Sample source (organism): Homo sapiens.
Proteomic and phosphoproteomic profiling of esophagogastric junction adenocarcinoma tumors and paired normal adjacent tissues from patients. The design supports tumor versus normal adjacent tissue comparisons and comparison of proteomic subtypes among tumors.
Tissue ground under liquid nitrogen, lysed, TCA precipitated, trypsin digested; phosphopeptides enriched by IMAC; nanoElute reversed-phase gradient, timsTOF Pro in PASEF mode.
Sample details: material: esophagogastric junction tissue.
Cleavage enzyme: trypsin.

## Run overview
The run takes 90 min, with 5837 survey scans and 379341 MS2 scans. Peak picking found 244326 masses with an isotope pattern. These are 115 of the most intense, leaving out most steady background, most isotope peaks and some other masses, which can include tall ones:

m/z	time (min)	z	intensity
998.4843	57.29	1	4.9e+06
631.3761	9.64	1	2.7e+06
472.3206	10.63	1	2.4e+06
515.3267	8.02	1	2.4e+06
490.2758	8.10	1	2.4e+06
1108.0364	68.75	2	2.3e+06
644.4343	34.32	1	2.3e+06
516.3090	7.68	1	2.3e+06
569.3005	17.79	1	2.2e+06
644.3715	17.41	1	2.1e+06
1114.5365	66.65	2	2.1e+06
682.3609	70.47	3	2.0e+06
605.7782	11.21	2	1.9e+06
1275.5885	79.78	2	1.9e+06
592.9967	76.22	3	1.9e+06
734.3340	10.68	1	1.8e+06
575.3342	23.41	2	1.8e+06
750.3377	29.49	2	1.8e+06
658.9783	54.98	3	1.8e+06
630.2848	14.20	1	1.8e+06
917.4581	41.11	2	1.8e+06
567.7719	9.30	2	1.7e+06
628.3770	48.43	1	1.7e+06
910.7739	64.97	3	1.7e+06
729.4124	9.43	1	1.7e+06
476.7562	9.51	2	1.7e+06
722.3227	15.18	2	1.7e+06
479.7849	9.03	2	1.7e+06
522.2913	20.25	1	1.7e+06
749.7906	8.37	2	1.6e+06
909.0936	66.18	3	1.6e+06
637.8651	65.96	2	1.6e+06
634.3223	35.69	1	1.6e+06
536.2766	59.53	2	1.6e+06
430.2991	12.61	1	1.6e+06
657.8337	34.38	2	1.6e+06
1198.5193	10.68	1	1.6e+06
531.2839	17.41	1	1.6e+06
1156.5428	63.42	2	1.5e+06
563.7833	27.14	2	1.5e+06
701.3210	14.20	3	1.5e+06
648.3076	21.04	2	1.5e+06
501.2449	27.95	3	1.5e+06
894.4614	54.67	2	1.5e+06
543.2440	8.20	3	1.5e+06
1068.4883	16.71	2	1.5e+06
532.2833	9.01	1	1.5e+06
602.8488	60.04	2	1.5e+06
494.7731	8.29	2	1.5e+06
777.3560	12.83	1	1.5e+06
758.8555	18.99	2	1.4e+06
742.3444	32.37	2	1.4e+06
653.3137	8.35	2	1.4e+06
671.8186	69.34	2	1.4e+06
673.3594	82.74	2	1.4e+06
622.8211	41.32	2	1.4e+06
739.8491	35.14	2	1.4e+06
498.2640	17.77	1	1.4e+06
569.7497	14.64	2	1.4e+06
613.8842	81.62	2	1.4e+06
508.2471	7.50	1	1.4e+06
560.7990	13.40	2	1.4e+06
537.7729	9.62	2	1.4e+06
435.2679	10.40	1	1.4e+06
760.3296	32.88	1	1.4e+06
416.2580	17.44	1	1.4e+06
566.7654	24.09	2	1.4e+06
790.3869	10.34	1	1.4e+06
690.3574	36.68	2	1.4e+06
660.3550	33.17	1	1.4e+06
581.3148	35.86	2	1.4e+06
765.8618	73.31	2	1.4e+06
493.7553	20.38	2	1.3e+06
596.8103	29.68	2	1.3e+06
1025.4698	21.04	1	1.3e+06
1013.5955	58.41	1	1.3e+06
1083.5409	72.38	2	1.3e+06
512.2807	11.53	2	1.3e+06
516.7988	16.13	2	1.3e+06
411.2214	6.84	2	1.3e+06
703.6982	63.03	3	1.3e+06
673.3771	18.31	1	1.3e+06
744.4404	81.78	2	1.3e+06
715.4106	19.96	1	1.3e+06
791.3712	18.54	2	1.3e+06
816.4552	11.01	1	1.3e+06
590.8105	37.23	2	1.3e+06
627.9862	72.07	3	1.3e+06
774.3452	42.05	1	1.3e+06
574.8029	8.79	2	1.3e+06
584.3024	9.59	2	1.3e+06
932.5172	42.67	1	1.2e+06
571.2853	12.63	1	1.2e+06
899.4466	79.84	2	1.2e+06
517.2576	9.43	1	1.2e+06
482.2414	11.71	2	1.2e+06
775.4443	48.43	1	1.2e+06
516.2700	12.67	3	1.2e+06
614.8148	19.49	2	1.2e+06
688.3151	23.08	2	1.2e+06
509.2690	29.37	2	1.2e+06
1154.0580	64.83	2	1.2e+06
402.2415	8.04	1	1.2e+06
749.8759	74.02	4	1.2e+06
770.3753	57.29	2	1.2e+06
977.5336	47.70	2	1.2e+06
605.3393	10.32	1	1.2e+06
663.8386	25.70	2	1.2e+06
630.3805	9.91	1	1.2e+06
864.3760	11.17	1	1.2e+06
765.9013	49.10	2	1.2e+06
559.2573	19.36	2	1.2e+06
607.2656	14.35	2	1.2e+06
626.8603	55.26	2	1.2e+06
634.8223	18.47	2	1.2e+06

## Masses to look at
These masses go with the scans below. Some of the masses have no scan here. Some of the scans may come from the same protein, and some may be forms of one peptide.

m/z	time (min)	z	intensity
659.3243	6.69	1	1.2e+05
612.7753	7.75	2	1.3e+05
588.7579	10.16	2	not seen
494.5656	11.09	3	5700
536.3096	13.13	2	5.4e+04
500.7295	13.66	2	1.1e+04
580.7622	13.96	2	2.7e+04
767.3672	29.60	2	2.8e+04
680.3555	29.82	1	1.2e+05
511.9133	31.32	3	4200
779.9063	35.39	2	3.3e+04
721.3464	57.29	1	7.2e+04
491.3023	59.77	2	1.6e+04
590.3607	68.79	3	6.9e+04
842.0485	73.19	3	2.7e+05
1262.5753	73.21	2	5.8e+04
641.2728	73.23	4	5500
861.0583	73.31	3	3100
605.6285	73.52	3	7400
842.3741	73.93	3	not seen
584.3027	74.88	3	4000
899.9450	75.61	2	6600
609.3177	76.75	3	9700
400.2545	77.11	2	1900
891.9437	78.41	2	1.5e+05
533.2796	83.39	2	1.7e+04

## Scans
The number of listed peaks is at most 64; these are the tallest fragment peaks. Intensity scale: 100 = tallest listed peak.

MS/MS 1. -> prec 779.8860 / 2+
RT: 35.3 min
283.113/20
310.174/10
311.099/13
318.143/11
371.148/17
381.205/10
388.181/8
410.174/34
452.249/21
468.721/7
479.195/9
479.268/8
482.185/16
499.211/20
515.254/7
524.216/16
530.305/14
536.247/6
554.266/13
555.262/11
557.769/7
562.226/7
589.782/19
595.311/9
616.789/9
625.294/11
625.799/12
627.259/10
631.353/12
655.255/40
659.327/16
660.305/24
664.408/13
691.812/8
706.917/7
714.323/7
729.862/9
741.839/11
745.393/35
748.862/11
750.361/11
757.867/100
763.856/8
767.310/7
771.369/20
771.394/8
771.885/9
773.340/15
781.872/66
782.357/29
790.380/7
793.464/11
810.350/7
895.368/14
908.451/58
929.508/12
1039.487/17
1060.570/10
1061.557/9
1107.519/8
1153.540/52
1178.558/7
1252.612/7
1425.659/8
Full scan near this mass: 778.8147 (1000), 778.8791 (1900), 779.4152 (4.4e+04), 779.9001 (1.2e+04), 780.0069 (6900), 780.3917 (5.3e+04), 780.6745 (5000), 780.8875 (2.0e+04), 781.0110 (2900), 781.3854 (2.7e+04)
Call: (+26)-TNEQMHQLVAAYK
Match probability: 80%
Alternatives: -
From: Annexin A6 (ANXA6, P08133), if the peptide is right
Assignments:
310.174	y2
381.205	y3
452.249	y4
664.408	y6
929.508	y8
1060.570	y9
659.327	y11(2+)
371.148	b3
499.211	b4
767.310	b6
895.368	b7
1107.519	b9
554.266	b9(2+)
1178.558	b10
589.782	b10(2+)
625.294	b11(2+)
482.185	b4-NH3
616.789	b11-NH3(2+)
771.369	p-NH3(2+)
625.799	b11(2+) isotope

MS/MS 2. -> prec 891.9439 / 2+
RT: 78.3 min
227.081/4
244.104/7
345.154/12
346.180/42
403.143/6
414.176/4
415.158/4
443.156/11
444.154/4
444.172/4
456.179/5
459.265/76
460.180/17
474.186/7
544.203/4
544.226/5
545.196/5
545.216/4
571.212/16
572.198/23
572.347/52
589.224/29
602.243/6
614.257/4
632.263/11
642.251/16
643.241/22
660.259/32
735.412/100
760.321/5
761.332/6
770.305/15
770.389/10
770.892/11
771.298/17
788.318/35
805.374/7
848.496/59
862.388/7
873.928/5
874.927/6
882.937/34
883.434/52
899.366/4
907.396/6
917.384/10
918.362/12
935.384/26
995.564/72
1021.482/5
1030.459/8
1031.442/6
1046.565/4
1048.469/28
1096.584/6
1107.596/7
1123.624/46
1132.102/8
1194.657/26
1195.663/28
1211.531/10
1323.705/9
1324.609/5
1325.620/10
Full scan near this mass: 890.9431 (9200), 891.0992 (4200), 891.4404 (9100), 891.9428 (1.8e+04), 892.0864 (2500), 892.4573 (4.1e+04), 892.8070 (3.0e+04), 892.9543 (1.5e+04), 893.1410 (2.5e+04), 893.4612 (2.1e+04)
Call: WGTDEAQFIYILGNR
Match probability: 98%
Alternatives: -
From: Annexin A6 (ANXA6, P08133)
Assignments:
346.180	y3
459.265	y4
572.347	y5
735.412	y6
848.496	y7
995.564	y8
1123.624	y9
1194.657	y10
1323.705	y11
770.389	y13(2+)
244.104	b2
345.154	b3
460.180	b4
589.224	b5
660.259	b6
788.318	b7
935.384	b8
1048.469	b9
1211.531	b10
1324.609	b11
571.212	b5-H2O
642.251	b6-H2O
770.305	b7-H2O
771.298	b7-NH3
918.362	b8-NH3
1030.459	b9-H2O
1031.442	b9-NH3
632.263	a6
760.321	a7
907.396	a8
882.937	p-H2O(2+)
883.434	p-NH3(2+)
403.143	int. GTDE
444.172	int. DEAQ
770.892	y13(2+) isotope
1195.663	y10 isotope

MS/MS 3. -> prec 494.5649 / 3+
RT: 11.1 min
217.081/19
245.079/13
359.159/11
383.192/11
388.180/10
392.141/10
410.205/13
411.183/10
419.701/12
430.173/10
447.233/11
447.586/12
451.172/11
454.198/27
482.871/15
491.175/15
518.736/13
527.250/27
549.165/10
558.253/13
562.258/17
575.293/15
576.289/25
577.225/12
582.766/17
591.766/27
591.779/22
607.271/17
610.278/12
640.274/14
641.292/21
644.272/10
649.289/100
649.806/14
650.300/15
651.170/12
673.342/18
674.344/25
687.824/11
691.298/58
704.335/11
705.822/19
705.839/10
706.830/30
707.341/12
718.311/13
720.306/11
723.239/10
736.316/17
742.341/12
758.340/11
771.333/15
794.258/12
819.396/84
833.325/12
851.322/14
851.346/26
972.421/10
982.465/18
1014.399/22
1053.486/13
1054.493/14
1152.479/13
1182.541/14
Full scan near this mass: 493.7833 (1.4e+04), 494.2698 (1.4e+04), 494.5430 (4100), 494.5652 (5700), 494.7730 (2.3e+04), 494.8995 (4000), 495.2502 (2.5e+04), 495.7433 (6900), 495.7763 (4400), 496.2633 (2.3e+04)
Call: AIN(deam)EAYKEDYHK
Match probability: 99%
Alternatives: -
From: Annexin A6 (ANXA6, P08133)
Assignments:
447.233	y3
562.258	y4
691.298	y5
819.396	y6
410.205	y6(2+)
982.465	y7
1053.486	y8
527.250	y8(2+)
1182.541	y9
591.779	y9(2+)
649.289	y10(2+)
705.822	y11(2+)
518.736	y8-NH3(2+)
582.766	y9-H2O(2+)
640.274	y10-H2O(2+)
411.183	b4-H2O
1054.493	y8 isotope

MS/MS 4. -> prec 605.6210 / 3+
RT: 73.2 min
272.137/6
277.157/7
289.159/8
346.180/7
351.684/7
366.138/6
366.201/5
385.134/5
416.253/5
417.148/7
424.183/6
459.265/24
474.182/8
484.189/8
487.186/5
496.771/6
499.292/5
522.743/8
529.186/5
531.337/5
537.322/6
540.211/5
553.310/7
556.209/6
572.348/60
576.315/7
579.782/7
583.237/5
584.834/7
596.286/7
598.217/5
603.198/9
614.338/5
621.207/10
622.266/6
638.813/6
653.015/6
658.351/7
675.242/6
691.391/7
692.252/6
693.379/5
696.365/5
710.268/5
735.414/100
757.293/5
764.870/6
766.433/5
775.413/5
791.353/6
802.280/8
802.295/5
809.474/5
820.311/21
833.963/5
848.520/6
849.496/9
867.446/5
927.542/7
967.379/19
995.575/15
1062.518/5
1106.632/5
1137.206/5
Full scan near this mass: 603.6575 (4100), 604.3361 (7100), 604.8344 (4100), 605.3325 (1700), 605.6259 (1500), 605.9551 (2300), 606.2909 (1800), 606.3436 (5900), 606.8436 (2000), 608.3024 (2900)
Relative to scan 2, this peptide measures about 31.97 Da heavier. Shared peaks include scan 2's y3, y4, y5, y6 and y8. Moved by the same mass: that scan's b5 to 621.207.
Call: W(diox)GTDEAQFIYILGNR
Match probability: 80%
Alternatives: -
From: Annexin A6 (ANXA6, P08133), if the peptide is right
Assignments:
289.159	y2
346.180	y3
459.265	y4
572.348	y5
735.414	y6
995.575	y8
621.207	b5
692.252	b6
820.311	b7
967.379	b8
272.137	y2-NH3
603.198	b5-H2O
802.295	b7-H2O

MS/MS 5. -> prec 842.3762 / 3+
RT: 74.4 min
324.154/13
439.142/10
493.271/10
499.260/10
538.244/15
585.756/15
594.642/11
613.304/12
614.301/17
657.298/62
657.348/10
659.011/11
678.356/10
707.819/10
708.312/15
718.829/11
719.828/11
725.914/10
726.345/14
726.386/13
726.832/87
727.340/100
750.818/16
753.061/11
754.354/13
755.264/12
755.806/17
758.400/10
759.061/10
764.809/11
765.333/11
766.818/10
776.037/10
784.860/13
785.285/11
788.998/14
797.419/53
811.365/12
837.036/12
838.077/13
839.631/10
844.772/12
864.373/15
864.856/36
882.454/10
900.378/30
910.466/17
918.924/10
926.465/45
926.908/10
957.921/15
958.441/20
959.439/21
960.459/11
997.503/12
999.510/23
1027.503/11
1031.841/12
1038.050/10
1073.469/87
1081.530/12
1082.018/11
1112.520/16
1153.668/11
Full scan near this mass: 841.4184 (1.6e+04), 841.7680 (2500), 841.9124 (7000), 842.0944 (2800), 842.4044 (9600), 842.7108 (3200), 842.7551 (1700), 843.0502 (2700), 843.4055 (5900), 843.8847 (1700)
Call: GSIHDFPGFDPN(deam)QDAEALYTAMK
Match probability: 75%
Alternatives: GSIHDFPGFDPNQ(deam)DAEALYTAMK [20%]
From: Annexin A6 (ANXA6, P08133)
Assignments, assuming the first:
613.304	y5
726.386	y6
797.419	y7
926.465	y8
997.503	y9
499.260	y9(2+)
1112.520	y10
726.832	y13(2+)
657.298	b6
754.354	b7
811.365	b8
958.441	b9
1073.469	b10
585.756	b11(2+)
764.809	b14(2+)
864.856	b16(2+)
900.378	b17(2+)
755.806	b14-H2O(2+)
727.340	y13(2+) isotope
959.439	b9 isotope

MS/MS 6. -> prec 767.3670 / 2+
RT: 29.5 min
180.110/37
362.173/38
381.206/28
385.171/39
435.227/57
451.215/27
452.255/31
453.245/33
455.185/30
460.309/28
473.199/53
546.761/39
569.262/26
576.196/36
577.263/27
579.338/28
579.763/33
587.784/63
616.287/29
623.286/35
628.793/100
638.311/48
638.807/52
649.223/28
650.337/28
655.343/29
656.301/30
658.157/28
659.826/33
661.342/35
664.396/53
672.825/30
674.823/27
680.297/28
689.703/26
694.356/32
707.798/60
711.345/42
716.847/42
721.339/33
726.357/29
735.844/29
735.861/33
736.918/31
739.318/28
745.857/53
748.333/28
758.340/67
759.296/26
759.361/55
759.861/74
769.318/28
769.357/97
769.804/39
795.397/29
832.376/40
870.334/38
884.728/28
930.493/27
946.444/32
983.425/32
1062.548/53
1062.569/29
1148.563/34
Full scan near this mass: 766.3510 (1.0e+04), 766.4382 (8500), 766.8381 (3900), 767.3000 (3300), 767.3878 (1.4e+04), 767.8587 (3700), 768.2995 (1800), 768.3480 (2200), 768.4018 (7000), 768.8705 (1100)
Call: TNEQMHQ(deam)LVAAYK
Match probability: 95%
Alternatives: -
From: Annexin A6 (ANXA6, P08133)
Assignments:
381.206	y3
452.255	y4
664.396	y6
930.493	y8
659.826	y11(2+)
716.847	y12(2+)
473.199	b4
870.334	b7
983.425	b8
577.263	b10(2+)
435.227	y4-NH3
455.185	b4-H2O

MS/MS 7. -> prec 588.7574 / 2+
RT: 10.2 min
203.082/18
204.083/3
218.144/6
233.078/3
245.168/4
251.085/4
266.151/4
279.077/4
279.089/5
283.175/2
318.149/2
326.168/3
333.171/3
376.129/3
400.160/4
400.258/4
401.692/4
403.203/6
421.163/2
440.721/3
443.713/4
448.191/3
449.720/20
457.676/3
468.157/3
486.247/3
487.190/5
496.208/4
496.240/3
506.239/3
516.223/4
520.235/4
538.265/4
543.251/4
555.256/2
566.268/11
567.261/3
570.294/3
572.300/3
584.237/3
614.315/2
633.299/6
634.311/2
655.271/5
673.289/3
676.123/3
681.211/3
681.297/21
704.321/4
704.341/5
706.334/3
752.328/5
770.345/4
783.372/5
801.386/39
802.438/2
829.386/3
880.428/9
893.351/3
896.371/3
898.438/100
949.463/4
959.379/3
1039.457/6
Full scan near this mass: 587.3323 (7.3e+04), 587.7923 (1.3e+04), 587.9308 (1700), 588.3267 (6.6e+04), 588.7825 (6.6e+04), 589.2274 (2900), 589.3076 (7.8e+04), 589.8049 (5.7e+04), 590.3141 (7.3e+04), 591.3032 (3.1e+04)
Call: MM(ox)PPAHYDAK
Match probability: 55%
Alternatives: M(ox)MPPAHYDAK [45%]
From: Annexin A6 (ANXA6, P08133)
Assignments, assuming the first:
333.171	y3
496.240	y4
633.299	y5
704.341	y6
801.386	y7
898.438	y8
449.720	y8(2+)
279.089	b2
376.129	b3
681.297	b6
959.379	b8
783.372	y7-H2O
880.428	y8-H2O
440.721	y8-H2O(2+)
251.085	a2
266.151	int. PPA
487.190	int. AHYD
566.268	int. PPAHY

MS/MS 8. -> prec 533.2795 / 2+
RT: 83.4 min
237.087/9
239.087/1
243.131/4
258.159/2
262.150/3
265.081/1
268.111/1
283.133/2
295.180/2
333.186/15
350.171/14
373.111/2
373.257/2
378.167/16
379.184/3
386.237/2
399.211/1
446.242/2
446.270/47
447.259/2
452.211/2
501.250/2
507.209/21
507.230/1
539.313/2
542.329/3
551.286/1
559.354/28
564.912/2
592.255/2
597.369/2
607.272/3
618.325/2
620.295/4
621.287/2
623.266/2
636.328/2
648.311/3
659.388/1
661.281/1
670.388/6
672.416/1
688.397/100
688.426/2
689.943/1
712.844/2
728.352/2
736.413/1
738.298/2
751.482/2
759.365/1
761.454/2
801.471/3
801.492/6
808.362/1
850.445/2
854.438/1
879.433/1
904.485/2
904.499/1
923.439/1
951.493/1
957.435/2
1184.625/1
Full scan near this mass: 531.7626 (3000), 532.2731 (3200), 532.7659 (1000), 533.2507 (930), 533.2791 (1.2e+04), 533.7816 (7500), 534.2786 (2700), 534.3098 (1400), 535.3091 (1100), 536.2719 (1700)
Call: C(triox)LIEILASR
Match probability: 85%
Alternatives: -
From: Annexin A6 (ANXA6, P08133) (or a close relative)
Assignments:
262.150	y2
333.186	y3
446.270	y4
559.354	y5
688.397	y6
265.081	b2
378.167	b3
507.209	b4
620.295	b5
542.329	y5-NH3
670.388	y6-H2O
237.087	a2
350.171	a3
243.131	int. IE

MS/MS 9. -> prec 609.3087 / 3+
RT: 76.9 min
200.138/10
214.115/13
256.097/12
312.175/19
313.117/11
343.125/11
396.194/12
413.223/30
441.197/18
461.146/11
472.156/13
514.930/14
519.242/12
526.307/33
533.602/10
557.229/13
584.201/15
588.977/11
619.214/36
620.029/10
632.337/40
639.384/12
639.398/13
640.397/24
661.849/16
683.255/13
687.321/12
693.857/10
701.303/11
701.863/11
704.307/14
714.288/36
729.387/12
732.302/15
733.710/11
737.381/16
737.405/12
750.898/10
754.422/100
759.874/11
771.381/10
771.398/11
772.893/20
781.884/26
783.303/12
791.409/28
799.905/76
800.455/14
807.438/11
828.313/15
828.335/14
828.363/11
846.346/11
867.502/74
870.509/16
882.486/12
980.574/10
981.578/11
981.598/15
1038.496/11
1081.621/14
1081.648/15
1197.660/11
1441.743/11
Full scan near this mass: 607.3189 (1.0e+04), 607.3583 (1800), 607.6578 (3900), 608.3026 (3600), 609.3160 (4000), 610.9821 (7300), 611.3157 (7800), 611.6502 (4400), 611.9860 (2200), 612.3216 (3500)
Call: (cam)-GLGTDEDTIIDIITHR
Match probability: 75%
Alternatives: -
From: Annexin A6 (ANXA6, P08133), if the peptide is right
Assignments:
312.175	y2
413.223	y3
526.307	y4
639.398	y5
754.422	y6
867.502	y7
980.574	y8
1081.648	y9
771.398	y13(2+)
799.905	y14(2+)
533.602	y14(3+)
846.346	b8
396.194	y3-NH3
737.405	y6-NH3
828.335	b8-H2O
200.138	a2
981.578	y8 isotope

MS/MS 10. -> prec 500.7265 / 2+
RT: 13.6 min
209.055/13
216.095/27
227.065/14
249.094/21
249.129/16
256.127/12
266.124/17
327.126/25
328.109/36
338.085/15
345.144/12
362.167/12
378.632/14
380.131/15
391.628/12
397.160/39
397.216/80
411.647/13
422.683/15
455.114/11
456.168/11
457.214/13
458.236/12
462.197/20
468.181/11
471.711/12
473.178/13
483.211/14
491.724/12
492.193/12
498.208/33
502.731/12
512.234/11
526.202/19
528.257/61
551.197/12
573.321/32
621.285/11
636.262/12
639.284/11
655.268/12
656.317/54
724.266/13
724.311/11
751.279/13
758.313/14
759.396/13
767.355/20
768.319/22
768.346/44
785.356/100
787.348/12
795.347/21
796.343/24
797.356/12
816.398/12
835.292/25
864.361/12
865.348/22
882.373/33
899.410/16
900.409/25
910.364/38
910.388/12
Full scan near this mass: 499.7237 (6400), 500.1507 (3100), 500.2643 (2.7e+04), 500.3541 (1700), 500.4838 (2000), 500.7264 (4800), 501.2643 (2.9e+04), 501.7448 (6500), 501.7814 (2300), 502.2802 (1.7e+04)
Call: TNEQMHQL
Match probability: 99%
Alternatives: -
From: Annexin A6 (ANXA6, P08133)
Assignments:
397.216	y3
528.257	y4
656.317	y5
785.356	y6
899.410	y7
216.095	b2
345.144	b3
639.284	y5-NH3
767.355	y6-H2O
768.346	y6-NH3
882.373	y7-NH3
327.126	b3-H2O
328.109	b3-NH3
456.168	b4-NH3
724.266	b6-NH3
491.724	p-H2O(2+)
266.124	int. HQ
397.160	int. QMH
526.202	int. EQMH

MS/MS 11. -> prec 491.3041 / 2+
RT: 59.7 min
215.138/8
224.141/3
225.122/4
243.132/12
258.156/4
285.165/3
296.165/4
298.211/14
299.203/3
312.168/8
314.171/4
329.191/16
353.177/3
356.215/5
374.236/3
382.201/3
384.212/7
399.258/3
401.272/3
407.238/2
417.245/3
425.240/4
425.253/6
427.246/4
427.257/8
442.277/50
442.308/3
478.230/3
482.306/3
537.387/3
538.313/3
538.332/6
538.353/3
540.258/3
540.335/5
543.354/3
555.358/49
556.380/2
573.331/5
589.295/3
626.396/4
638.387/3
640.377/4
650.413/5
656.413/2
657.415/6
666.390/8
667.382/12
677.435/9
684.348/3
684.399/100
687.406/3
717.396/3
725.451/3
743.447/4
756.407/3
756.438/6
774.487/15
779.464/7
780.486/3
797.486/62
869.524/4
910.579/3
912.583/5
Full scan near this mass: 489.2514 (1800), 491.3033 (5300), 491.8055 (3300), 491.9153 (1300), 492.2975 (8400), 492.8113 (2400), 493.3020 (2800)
Call: ALIEILAT(-h2o)R
Match probability: 90%
Alternatives: -
From: Annexin A6 (ANXA6, P08133)
Assignments:
258.156	y2
329.191	y3
442.277	y4
555.358	y5
684.399	y6
797.486	y7
910.579	y8
298.211	b3
427.257	b4
540.335	b5
312.168	y3-NH3
425.253	y4-NH3
538.332	y5-NH3
666.390	y6-H2O
667.382	y6-NH3
779.464	y7-H2O
399.258	a4
482.306	p-H2O(2+)
215.138	int. IE-CO
225.122	int. IE-H2O
243.132	int. IE
356.215	int. LIE

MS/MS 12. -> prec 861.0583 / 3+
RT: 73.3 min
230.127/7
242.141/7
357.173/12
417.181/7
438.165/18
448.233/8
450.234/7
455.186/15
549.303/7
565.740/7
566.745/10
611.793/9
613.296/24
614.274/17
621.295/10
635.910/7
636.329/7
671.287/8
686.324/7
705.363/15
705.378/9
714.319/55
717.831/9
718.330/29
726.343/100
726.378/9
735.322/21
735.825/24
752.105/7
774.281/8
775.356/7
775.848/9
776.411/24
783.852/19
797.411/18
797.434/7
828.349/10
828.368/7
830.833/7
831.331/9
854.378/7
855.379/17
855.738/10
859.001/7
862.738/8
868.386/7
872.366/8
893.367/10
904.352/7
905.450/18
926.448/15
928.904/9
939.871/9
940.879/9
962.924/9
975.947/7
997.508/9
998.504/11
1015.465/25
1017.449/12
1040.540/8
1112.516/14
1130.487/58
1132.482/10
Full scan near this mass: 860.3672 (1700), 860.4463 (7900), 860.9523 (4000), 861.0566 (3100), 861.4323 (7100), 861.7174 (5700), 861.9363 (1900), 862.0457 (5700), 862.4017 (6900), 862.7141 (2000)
Call: GSIH(cam)DFPGFDPNQDAEALYTAMK
Match probability: 45%
Alternatives: (cam)-GSIHDFPGFDPNQDAEALYTAMK [15%]; GSIHD(cam)FPGFDPNQDAEALYTAMK [5%]
From: Annexin A6 (ANXA6, P08133), if the peptide is right
Assignments, assuming the first:
450.234	y4
613.296	y5
726.378	y6
797.411	y7
926.448	y8
997.508	y9
1112.516	y10
726.343	y13(2+)
783.852	y14(2+)
714.319	b6
868.386	b8
1015.465	b9
1130.487	b10
565.740	b10(2+)
614.274	b11(2+)
671.287	b12(2+)
735.322	b13(2+)
828.349	b15(2+)
611.793	y11-H2O(2+)
717.831	y13-NH3(2+)
775.356	y14-NH3(2+)
975.947	b18-H2O(2+)
686.324	a6
855.379	p-NH3(3+)
455.186	int. DPNQ
735.825	b13(2+) isotope
998.504	y9 isotope

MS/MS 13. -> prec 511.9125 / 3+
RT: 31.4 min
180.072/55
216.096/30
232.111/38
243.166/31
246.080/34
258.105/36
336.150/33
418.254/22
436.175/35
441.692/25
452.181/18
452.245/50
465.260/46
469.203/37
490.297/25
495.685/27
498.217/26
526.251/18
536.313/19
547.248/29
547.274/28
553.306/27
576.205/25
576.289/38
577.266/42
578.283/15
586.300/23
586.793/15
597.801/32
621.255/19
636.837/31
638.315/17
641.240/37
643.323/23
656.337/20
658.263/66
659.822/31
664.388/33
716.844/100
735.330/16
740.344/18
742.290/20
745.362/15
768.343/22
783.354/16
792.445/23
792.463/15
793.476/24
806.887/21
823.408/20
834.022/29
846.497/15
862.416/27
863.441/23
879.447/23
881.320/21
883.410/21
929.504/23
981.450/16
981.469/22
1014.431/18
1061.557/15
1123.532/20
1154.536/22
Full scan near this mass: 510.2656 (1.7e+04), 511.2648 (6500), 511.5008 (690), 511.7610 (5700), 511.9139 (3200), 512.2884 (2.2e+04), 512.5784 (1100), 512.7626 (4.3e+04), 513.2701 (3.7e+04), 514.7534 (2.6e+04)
The same neutral mass as scan 6, at another charge, but 2 min later. A modification may sit on another residue here, which would move the fragments between the two sites. Recurring here: scan 6's b10(2+), y4, y6, y11(2+) and y12(2+).
Call: TNEQ(deam)MHQLVAAYK
Match probability: 90%
Alternatives: -
From: Annexin A6 (ANXA6, P08133)
Assignments:
452.245	y4
664.388	y6
792.463	y7
929.504	y8
465.260	y8(2+)
659.822	y11(2+)
716.844	y12(2+)
216.096	b2
742.290	b6
577.266	b10(2+)
586.793	y10-NH3(2+)

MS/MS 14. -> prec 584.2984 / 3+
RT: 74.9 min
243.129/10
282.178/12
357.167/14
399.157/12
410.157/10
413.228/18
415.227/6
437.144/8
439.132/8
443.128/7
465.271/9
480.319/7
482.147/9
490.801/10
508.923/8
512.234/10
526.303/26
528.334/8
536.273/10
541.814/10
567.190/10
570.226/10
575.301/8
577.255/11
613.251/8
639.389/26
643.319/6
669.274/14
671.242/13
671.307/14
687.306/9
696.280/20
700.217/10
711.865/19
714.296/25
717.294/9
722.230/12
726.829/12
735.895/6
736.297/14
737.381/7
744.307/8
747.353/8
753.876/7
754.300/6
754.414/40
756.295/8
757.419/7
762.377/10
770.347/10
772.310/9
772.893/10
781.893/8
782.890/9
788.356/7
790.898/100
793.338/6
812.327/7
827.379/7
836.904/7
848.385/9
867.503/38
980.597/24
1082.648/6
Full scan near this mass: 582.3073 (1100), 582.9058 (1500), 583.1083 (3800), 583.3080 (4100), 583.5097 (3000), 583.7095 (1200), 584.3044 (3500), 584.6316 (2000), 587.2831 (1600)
Call: GLGTDEDT(-h2o)IIDIITHR
Match probability: 30%
Alternatives: GLGTD(-h2o)EDTIIDIITHR [25%]; GLGTDED(-h2o)TIIDIITHR [25%]; GLGTDE(-h2o)DTIIDIITHR [10%]
From: Annexin A6 (ANXA6, P08133)
Assignments, assuming the first:
413.228	y3
526.303	y4
639.389	y5
754.414	y6
867.503	y7
980.597	y8
490.801	y8(2+)
711.865	y12(2+)
762.377	y13(2+)
790.898	y14(2+)
737.381	y6-NH3
753.876	y13-NH3(2+)
781.893	y14-H2O(2+)

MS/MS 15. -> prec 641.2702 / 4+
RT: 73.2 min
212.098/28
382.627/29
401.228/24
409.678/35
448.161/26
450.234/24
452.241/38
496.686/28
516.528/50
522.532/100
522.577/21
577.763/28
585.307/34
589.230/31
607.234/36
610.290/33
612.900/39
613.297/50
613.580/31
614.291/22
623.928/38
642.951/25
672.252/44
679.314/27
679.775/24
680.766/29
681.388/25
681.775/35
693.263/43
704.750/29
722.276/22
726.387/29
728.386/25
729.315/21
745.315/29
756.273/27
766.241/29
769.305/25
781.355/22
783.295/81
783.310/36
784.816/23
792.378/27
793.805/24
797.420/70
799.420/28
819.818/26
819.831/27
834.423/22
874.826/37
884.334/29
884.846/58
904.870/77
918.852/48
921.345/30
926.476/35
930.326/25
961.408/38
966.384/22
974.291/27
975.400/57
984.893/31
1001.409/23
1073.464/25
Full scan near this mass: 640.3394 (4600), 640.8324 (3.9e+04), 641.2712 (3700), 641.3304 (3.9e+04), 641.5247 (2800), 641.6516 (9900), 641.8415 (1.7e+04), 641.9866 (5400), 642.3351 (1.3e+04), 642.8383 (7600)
Call: GSIHDFPGFDPNQDAEALYTAMK, carrying a calcium ion in place of two protons (+37.947 Da) at an undetermined site
Match probability: 40%
Alternatives: -
From: Annexin A6 (ANXA6, P08133), if the peptide is right
Assignments:
450.234	y4
613.297	y5
726.387	y6
797.420	y7
926.476	y8
745.315	y13(2+)
904.870	y16(2+)
1073.464	b10
783.295	b14(2+)
918.852	b17(2+)
975.400	b18(2+)
874.826	b16-NH3(2+)
966.384	b18-H2O(2+)

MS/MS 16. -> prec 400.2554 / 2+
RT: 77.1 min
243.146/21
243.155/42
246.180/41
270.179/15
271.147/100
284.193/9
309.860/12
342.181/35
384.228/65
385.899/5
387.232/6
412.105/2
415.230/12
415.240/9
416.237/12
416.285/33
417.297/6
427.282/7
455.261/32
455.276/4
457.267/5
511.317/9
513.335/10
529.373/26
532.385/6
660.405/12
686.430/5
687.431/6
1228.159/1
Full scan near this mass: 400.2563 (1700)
Call: (+26)-LMLAVVK
Match probability: 90%
Alternatives: -
From: Annexin A6 (ANXA6, P08133)
Assignments:
246.180	y2
416.285	y4
529.373	y5
660.405	y6
271.147	b2
384.228	b3
455.276	b4
243.155	a2
270.179	int. AVV

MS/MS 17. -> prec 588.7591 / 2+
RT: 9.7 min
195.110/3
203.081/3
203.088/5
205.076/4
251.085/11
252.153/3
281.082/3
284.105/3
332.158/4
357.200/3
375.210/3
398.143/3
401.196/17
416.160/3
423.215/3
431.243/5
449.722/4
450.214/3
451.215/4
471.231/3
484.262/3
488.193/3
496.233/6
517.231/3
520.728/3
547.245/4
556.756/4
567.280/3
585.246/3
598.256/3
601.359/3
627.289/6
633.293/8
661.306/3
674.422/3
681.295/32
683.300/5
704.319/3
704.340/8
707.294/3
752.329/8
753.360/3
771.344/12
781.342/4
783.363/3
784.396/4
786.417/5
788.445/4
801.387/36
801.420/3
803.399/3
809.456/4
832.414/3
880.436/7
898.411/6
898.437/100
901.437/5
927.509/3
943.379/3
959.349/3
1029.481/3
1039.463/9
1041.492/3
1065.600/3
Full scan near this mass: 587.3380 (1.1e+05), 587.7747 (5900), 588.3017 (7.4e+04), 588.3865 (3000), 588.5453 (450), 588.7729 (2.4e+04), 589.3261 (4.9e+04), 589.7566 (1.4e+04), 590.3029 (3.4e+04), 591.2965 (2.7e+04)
Call: M(ox)MPPAHYDAK
Match probability: 90%
Alternatives: MM(ox)PPAHYDAK [5%]
From: Annexin A6 (ANXA6, P08133)
Assignments, assuming the first:
496.233	y4
633.293	y5
704.340	y6
801.387	y7
401.196	y7(2+)
898.437	y8
449.722	y8(2+)
1029.481	y9
681.295	b6
783.363	y7-H2O
880.436	y8-H2O
251.085	a2
195.110	int. PP

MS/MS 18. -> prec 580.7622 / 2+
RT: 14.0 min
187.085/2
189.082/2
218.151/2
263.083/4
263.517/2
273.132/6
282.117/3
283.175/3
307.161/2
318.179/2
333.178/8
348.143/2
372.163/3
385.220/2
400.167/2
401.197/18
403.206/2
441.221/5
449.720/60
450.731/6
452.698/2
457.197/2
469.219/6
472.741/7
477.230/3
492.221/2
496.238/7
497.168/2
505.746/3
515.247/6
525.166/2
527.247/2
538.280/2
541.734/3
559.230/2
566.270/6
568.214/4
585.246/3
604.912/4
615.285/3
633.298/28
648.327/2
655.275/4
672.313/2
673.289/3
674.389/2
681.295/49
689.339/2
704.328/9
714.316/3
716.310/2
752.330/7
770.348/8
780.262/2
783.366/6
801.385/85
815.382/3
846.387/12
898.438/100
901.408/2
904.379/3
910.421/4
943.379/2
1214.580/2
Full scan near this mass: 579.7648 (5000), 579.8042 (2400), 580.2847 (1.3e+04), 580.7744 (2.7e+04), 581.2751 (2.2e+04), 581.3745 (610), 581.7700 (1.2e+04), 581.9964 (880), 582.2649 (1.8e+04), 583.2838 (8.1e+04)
Against scan 17, this peptide measures about 15.99 Da lighter. Shared peaks include scan 17's y4, y5, y6, y7, y7(2+), y8 and y8(2+).
Call: MMPPAHYDAK
Match probability: 99%
Alternatives: -
From: Annexin A6 (ANXA6, P08133)
Assignments:
218.151	y2
333.178	y3
496.238	y4
633.298	y5
704.328	y6
801.385	y7
401.197	y7(2+)
898.438	y8
449.720	y8(2+)
515.247	y9(2+)
457.197	b4
943.379	b8
615.285	y5-H2O
783.366	y7-H2O
372.163	int. AHY
403.206	int. PPAH
469.219	int. PAHY
566.270	int. PPAHY
681.295	int. PPAHYD

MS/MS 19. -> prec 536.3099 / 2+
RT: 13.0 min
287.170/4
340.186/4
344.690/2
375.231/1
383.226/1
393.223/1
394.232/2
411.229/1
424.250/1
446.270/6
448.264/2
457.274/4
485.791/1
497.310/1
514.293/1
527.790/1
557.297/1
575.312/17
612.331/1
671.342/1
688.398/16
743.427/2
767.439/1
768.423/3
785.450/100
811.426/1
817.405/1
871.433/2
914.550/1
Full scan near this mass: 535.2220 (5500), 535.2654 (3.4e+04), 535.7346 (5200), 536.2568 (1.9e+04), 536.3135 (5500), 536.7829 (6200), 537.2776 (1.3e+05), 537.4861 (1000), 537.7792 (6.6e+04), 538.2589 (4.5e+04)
Call: TGKPIEASIR
Match probability: 99%
Alternatives: -
From: Annexin A6 (ANXA6, P08133)
Assignments:
375.231	y3
446.270	y4
575.312	y5
688.398	y6
785.450	y7
393.223	y7(2+)
457.274	y8(2+)
485.791	y9(2+)
287.170	b3
497.310	b5
557.297	y5-H2O
767.439	y7-H2O
768.423	y7-NH3
448.264	y8-H2O(2+)
340.186	b7-H2O(2+)
527.790	p-NH3(2+)

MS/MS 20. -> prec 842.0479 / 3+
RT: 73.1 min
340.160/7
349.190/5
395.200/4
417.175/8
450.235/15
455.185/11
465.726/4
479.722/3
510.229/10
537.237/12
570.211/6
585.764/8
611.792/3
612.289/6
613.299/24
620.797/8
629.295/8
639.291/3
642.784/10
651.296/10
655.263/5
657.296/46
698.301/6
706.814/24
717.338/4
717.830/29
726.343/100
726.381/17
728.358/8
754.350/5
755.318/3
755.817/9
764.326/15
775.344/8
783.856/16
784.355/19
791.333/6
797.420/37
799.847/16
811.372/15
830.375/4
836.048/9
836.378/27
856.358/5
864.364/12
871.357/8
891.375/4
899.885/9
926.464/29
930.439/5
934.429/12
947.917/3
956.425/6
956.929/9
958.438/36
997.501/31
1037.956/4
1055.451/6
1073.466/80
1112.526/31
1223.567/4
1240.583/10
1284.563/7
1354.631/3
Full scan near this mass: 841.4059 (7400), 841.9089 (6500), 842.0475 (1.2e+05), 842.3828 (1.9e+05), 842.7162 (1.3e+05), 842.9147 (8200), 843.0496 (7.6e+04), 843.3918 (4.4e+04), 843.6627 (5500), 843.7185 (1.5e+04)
Call: GSIHDFPGFDPNQDAEALYTAMK
Match probability: 99%
Alternatives: -
From: Annexin A6 (ANXA6, P08133)
Assignments:
349.190	y3
450.235	y4
613.299	y5
726.381	y6
797.420	y7
926.464	y8
997.501	y9
1112.526	y10
1240.583	y11
620.797	y11(2+)
1354.631	y12
726.343	y13(2+)
783.856	y14(2+)
934.429	y17(2+)
395.200	b4
510.229	b5
657.296	b6
754.350	b7
811.372	b8
958.438	b9
479.722	b9(2+)
1073.466	b10
537.237	b10(2+)
585.764	b11(2+)
1284.563	b12
642.784	b12(2+)
706.814	b13(2+)
764.326	b14(2+)
799.847	b15(2+)
864.364	b16(2+)
899.885	b17(2+)
956.425	b18(2+)
1037.956	b19(2+)
1223.567	y11-NH3
611.792	y11-H2O(2+)
717.338	y13-H2O(2+)
717.830	y13-NH3(2+)
775.344	y14-NH3(2+)
639.291	b6-H2O
1055.451	b10-H2O
698.301	b13-NH3(2+)
755.318	b14-H2O(2+)
755.817	b14-NH3(2+)
791.333	b15-NH3(2+)
891.375	b17-NH3(2+)
947.917	b18-NH3(2+)
930.439	a9
836.048	p-H2O(3+)
836.378	p-NH3(3+)
340.160	int. PNQ
417.175	int. DFPG
455.185	int. DPNQ
655.263	int. PNQDAE
784.355	y14(2+) isotope
956.929	b18(2+) isotope

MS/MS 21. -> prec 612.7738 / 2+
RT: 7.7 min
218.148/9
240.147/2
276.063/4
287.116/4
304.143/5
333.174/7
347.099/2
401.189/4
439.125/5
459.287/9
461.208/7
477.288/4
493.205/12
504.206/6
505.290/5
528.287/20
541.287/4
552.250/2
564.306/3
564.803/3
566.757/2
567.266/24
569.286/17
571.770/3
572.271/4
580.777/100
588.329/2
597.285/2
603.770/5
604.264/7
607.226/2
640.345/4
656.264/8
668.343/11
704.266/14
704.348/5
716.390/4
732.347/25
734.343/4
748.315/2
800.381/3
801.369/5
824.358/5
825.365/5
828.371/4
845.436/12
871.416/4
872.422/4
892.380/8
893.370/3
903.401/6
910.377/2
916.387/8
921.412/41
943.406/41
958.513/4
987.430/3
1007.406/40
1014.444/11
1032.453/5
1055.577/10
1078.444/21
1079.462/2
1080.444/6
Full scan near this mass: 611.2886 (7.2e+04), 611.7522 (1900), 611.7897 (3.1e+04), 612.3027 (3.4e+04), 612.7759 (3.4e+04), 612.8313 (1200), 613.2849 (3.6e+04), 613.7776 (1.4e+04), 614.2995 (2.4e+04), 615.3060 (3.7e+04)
Call: M(ox)RPPAYC(cam)DAK
Match probability: 99%
Alternatives: -
From: Annexin A6 (ANXA6, P08133)
Assignments:
218.148	y2
333.174	y3
493.205	y4
656.264	y5
824.358	y7
921.412	y8
461.208	y8(2+)
304.143	b2
401.189	b3
569.286	b5
732.347	b6
892.380	b7
1007.406	b8
504.206	b8(2+)
1078.444	b9
903.401	y8-H2O
240.147	b2-CH4SO
287.116	b2-NH3
505.290	b5-CH4SO
552.250	b5-NH3
943.406	b8-CH4SO
1014.444	b9-CH4SO
541.287	a5
704.348	a6
580.777	p-CH4SO(2+)
603.770	p-H2O(2+)
604.264	p-NH3(2+)
347.099	int. C(cam)DA
439.125	int. YC(cam)D
704.266	int. PPAYC(cam)D

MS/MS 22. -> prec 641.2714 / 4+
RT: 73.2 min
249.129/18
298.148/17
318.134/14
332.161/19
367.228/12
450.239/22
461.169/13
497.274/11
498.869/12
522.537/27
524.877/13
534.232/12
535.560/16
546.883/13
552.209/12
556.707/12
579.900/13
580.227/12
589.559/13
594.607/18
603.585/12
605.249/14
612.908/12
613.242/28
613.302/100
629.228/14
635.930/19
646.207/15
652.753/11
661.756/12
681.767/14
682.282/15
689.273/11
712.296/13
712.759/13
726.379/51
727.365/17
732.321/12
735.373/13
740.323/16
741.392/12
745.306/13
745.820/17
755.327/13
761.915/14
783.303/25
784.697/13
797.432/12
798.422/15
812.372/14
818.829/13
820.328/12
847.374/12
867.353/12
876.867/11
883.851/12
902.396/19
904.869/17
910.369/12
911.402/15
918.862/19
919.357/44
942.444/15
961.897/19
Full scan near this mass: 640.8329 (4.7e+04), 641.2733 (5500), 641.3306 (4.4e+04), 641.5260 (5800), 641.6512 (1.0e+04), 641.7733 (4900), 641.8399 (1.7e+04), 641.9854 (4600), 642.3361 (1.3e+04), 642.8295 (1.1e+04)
Call: GSIHDFPGFDPNQDAEALYTAMK and a calcium ion in place of two protons (+37.947 Da), position not fixed by the fragments
Match probability: 40%
Alternatives: -
From: Annexin A6 (ANXA6, P08133), if the peptide is right
Assignments:
450.239	y4
613.302	y5
726.379	y6
797.432	y7
904.869	y16(2+)
661.756	b12(2+)
783.303	b14(2+)
818.829	b15(2+)
918.862	b17(2+)
332.161	y3-NH3
298.148	y5-H2O(2+)
867.353	y15-H2O(2+)
652.753	b12-H2O(2+)

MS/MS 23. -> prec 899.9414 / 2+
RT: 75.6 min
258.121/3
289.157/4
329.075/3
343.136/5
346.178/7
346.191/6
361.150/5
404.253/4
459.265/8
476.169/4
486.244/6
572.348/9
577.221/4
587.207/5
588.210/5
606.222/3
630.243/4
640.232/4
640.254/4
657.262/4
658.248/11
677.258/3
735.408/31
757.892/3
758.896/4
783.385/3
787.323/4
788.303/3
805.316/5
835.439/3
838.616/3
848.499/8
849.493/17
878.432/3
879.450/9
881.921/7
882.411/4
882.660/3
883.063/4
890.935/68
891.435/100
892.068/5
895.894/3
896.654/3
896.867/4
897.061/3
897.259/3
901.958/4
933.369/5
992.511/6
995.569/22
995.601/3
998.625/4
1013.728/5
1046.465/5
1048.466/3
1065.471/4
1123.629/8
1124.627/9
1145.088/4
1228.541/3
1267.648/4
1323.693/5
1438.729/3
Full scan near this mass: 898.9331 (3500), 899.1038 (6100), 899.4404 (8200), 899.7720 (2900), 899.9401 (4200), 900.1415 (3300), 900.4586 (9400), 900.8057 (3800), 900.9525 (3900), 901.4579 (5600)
Against scan 2, this peptide measures about 16.00 Da heavier. Shared peaks include scan 2's y3, y4, y5, y6, y7, y8, y9 and y11. Moved by the same mass: that scan's b3 to 361.150, b4 to 476.169.
Call: W(ox)GTDEAQFIYILGNR
Match probability: 70%
Alternatives: -
From: Annexin A6 (ANXA6, P08133), if the peptide is right
Assignments:
289.157	y2
346.178	y3
459.265	y4
572.348	y5
735.408	y6
848.499	y7
995.569	y8
1123.629	y9
1323.693	y11
1438.729	y12
361.150	b3
476.169	b4
343.136	b3-H2O
587.207	b5-H2O
658.248	b6-H2O
933.369	b8-H2O
1046.465	b9-H2O
890.935	p-H2O(2+)
891.435	p-NH3(2+)
1124.627	y9 isotope

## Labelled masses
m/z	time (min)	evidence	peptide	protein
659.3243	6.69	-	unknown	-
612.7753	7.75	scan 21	M(ox)RPPAYC(cam)DAK	ANXA6
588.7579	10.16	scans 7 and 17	M(ox)MPPAHYDAK (site uncertain)	ANXA6
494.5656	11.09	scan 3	AIN(deam)EAYKEDYHK	ANXA6
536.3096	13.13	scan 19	TGKPIEASIR	ANXA6
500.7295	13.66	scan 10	TNEQMHQL	ANXA6
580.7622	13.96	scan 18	MMPPAHYDAK	ANXA6
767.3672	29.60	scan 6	TNEQMHQ(deam)LVAAYK	ANXA6
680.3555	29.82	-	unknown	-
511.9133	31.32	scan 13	TNEQ(deam)MHQLVAAYK	ANXA6
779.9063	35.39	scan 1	(+26)-TNEQMHQLVAAYK (uncertain)	ANXA6, if the peptide is right
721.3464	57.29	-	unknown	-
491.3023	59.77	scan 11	ALIEILAT(-h2o)R	ANXA6
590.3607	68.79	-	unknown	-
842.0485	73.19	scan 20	GSIHDFPGFDPNQDAEALYTAMK	ANXA6
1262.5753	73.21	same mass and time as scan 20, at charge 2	GSIHDFPGFDPNQDAEALYTAMK	ANXA6
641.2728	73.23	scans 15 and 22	GSIHDFPGFDPNQDAEALYTAMK plus a calcium ion in place of two protons (+37.947 Da), site not determined (only a guess)	ANXA6, if the peptide is right
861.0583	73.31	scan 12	GSIH(cam)DFPGFDPNQDAEALYTAMK (only a guess)	ANXA6, if the peptide is right
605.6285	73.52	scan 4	W(diox)GTDEAQFIYILGNR (uncertain)	ANXA6, if the peptide is right
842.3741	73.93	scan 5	GSIHDFPGFDPN(deam)QDAEALYTAMK (site uncertain)	ANXA6
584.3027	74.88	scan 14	GLGTDEDT(-h2o)IIDIITHR (site uncertain)	ANXA6
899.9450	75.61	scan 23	W(ox)GTDEAQFIYILGNR (uncertain)	ANXA6, if the peptide is right
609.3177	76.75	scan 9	(cam)-GLGTDEDTIIDIITHR (uncertain)	ANXA6, if the peptide is right
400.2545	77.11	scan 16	(+26)-LMLAVVK	ANXA6
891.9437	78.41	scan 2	WGTDEAQFIYILGNR	ANXA6
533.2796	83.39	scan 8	C(triox)LIEILASR	ANXA6 (or a close relative)

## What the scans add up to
- Scans 2, 3, 5, 6, 7, 8, 10, 11, 13, 14, 16, 17, 18, 19, 20 and 21: 12 peptides of Annexin A6 (ANXA6, P08133). These scans cover residues 12-34, 90-99, 114-135, 192-206, 222-231, 241-247, 378-393, 433-442, 457-465 and 472-483 of its 673 residues. 1 of the peptides could also come from a close relative. Scans 1, 4, 9, 12, 15, 22 and 23 may belong here too.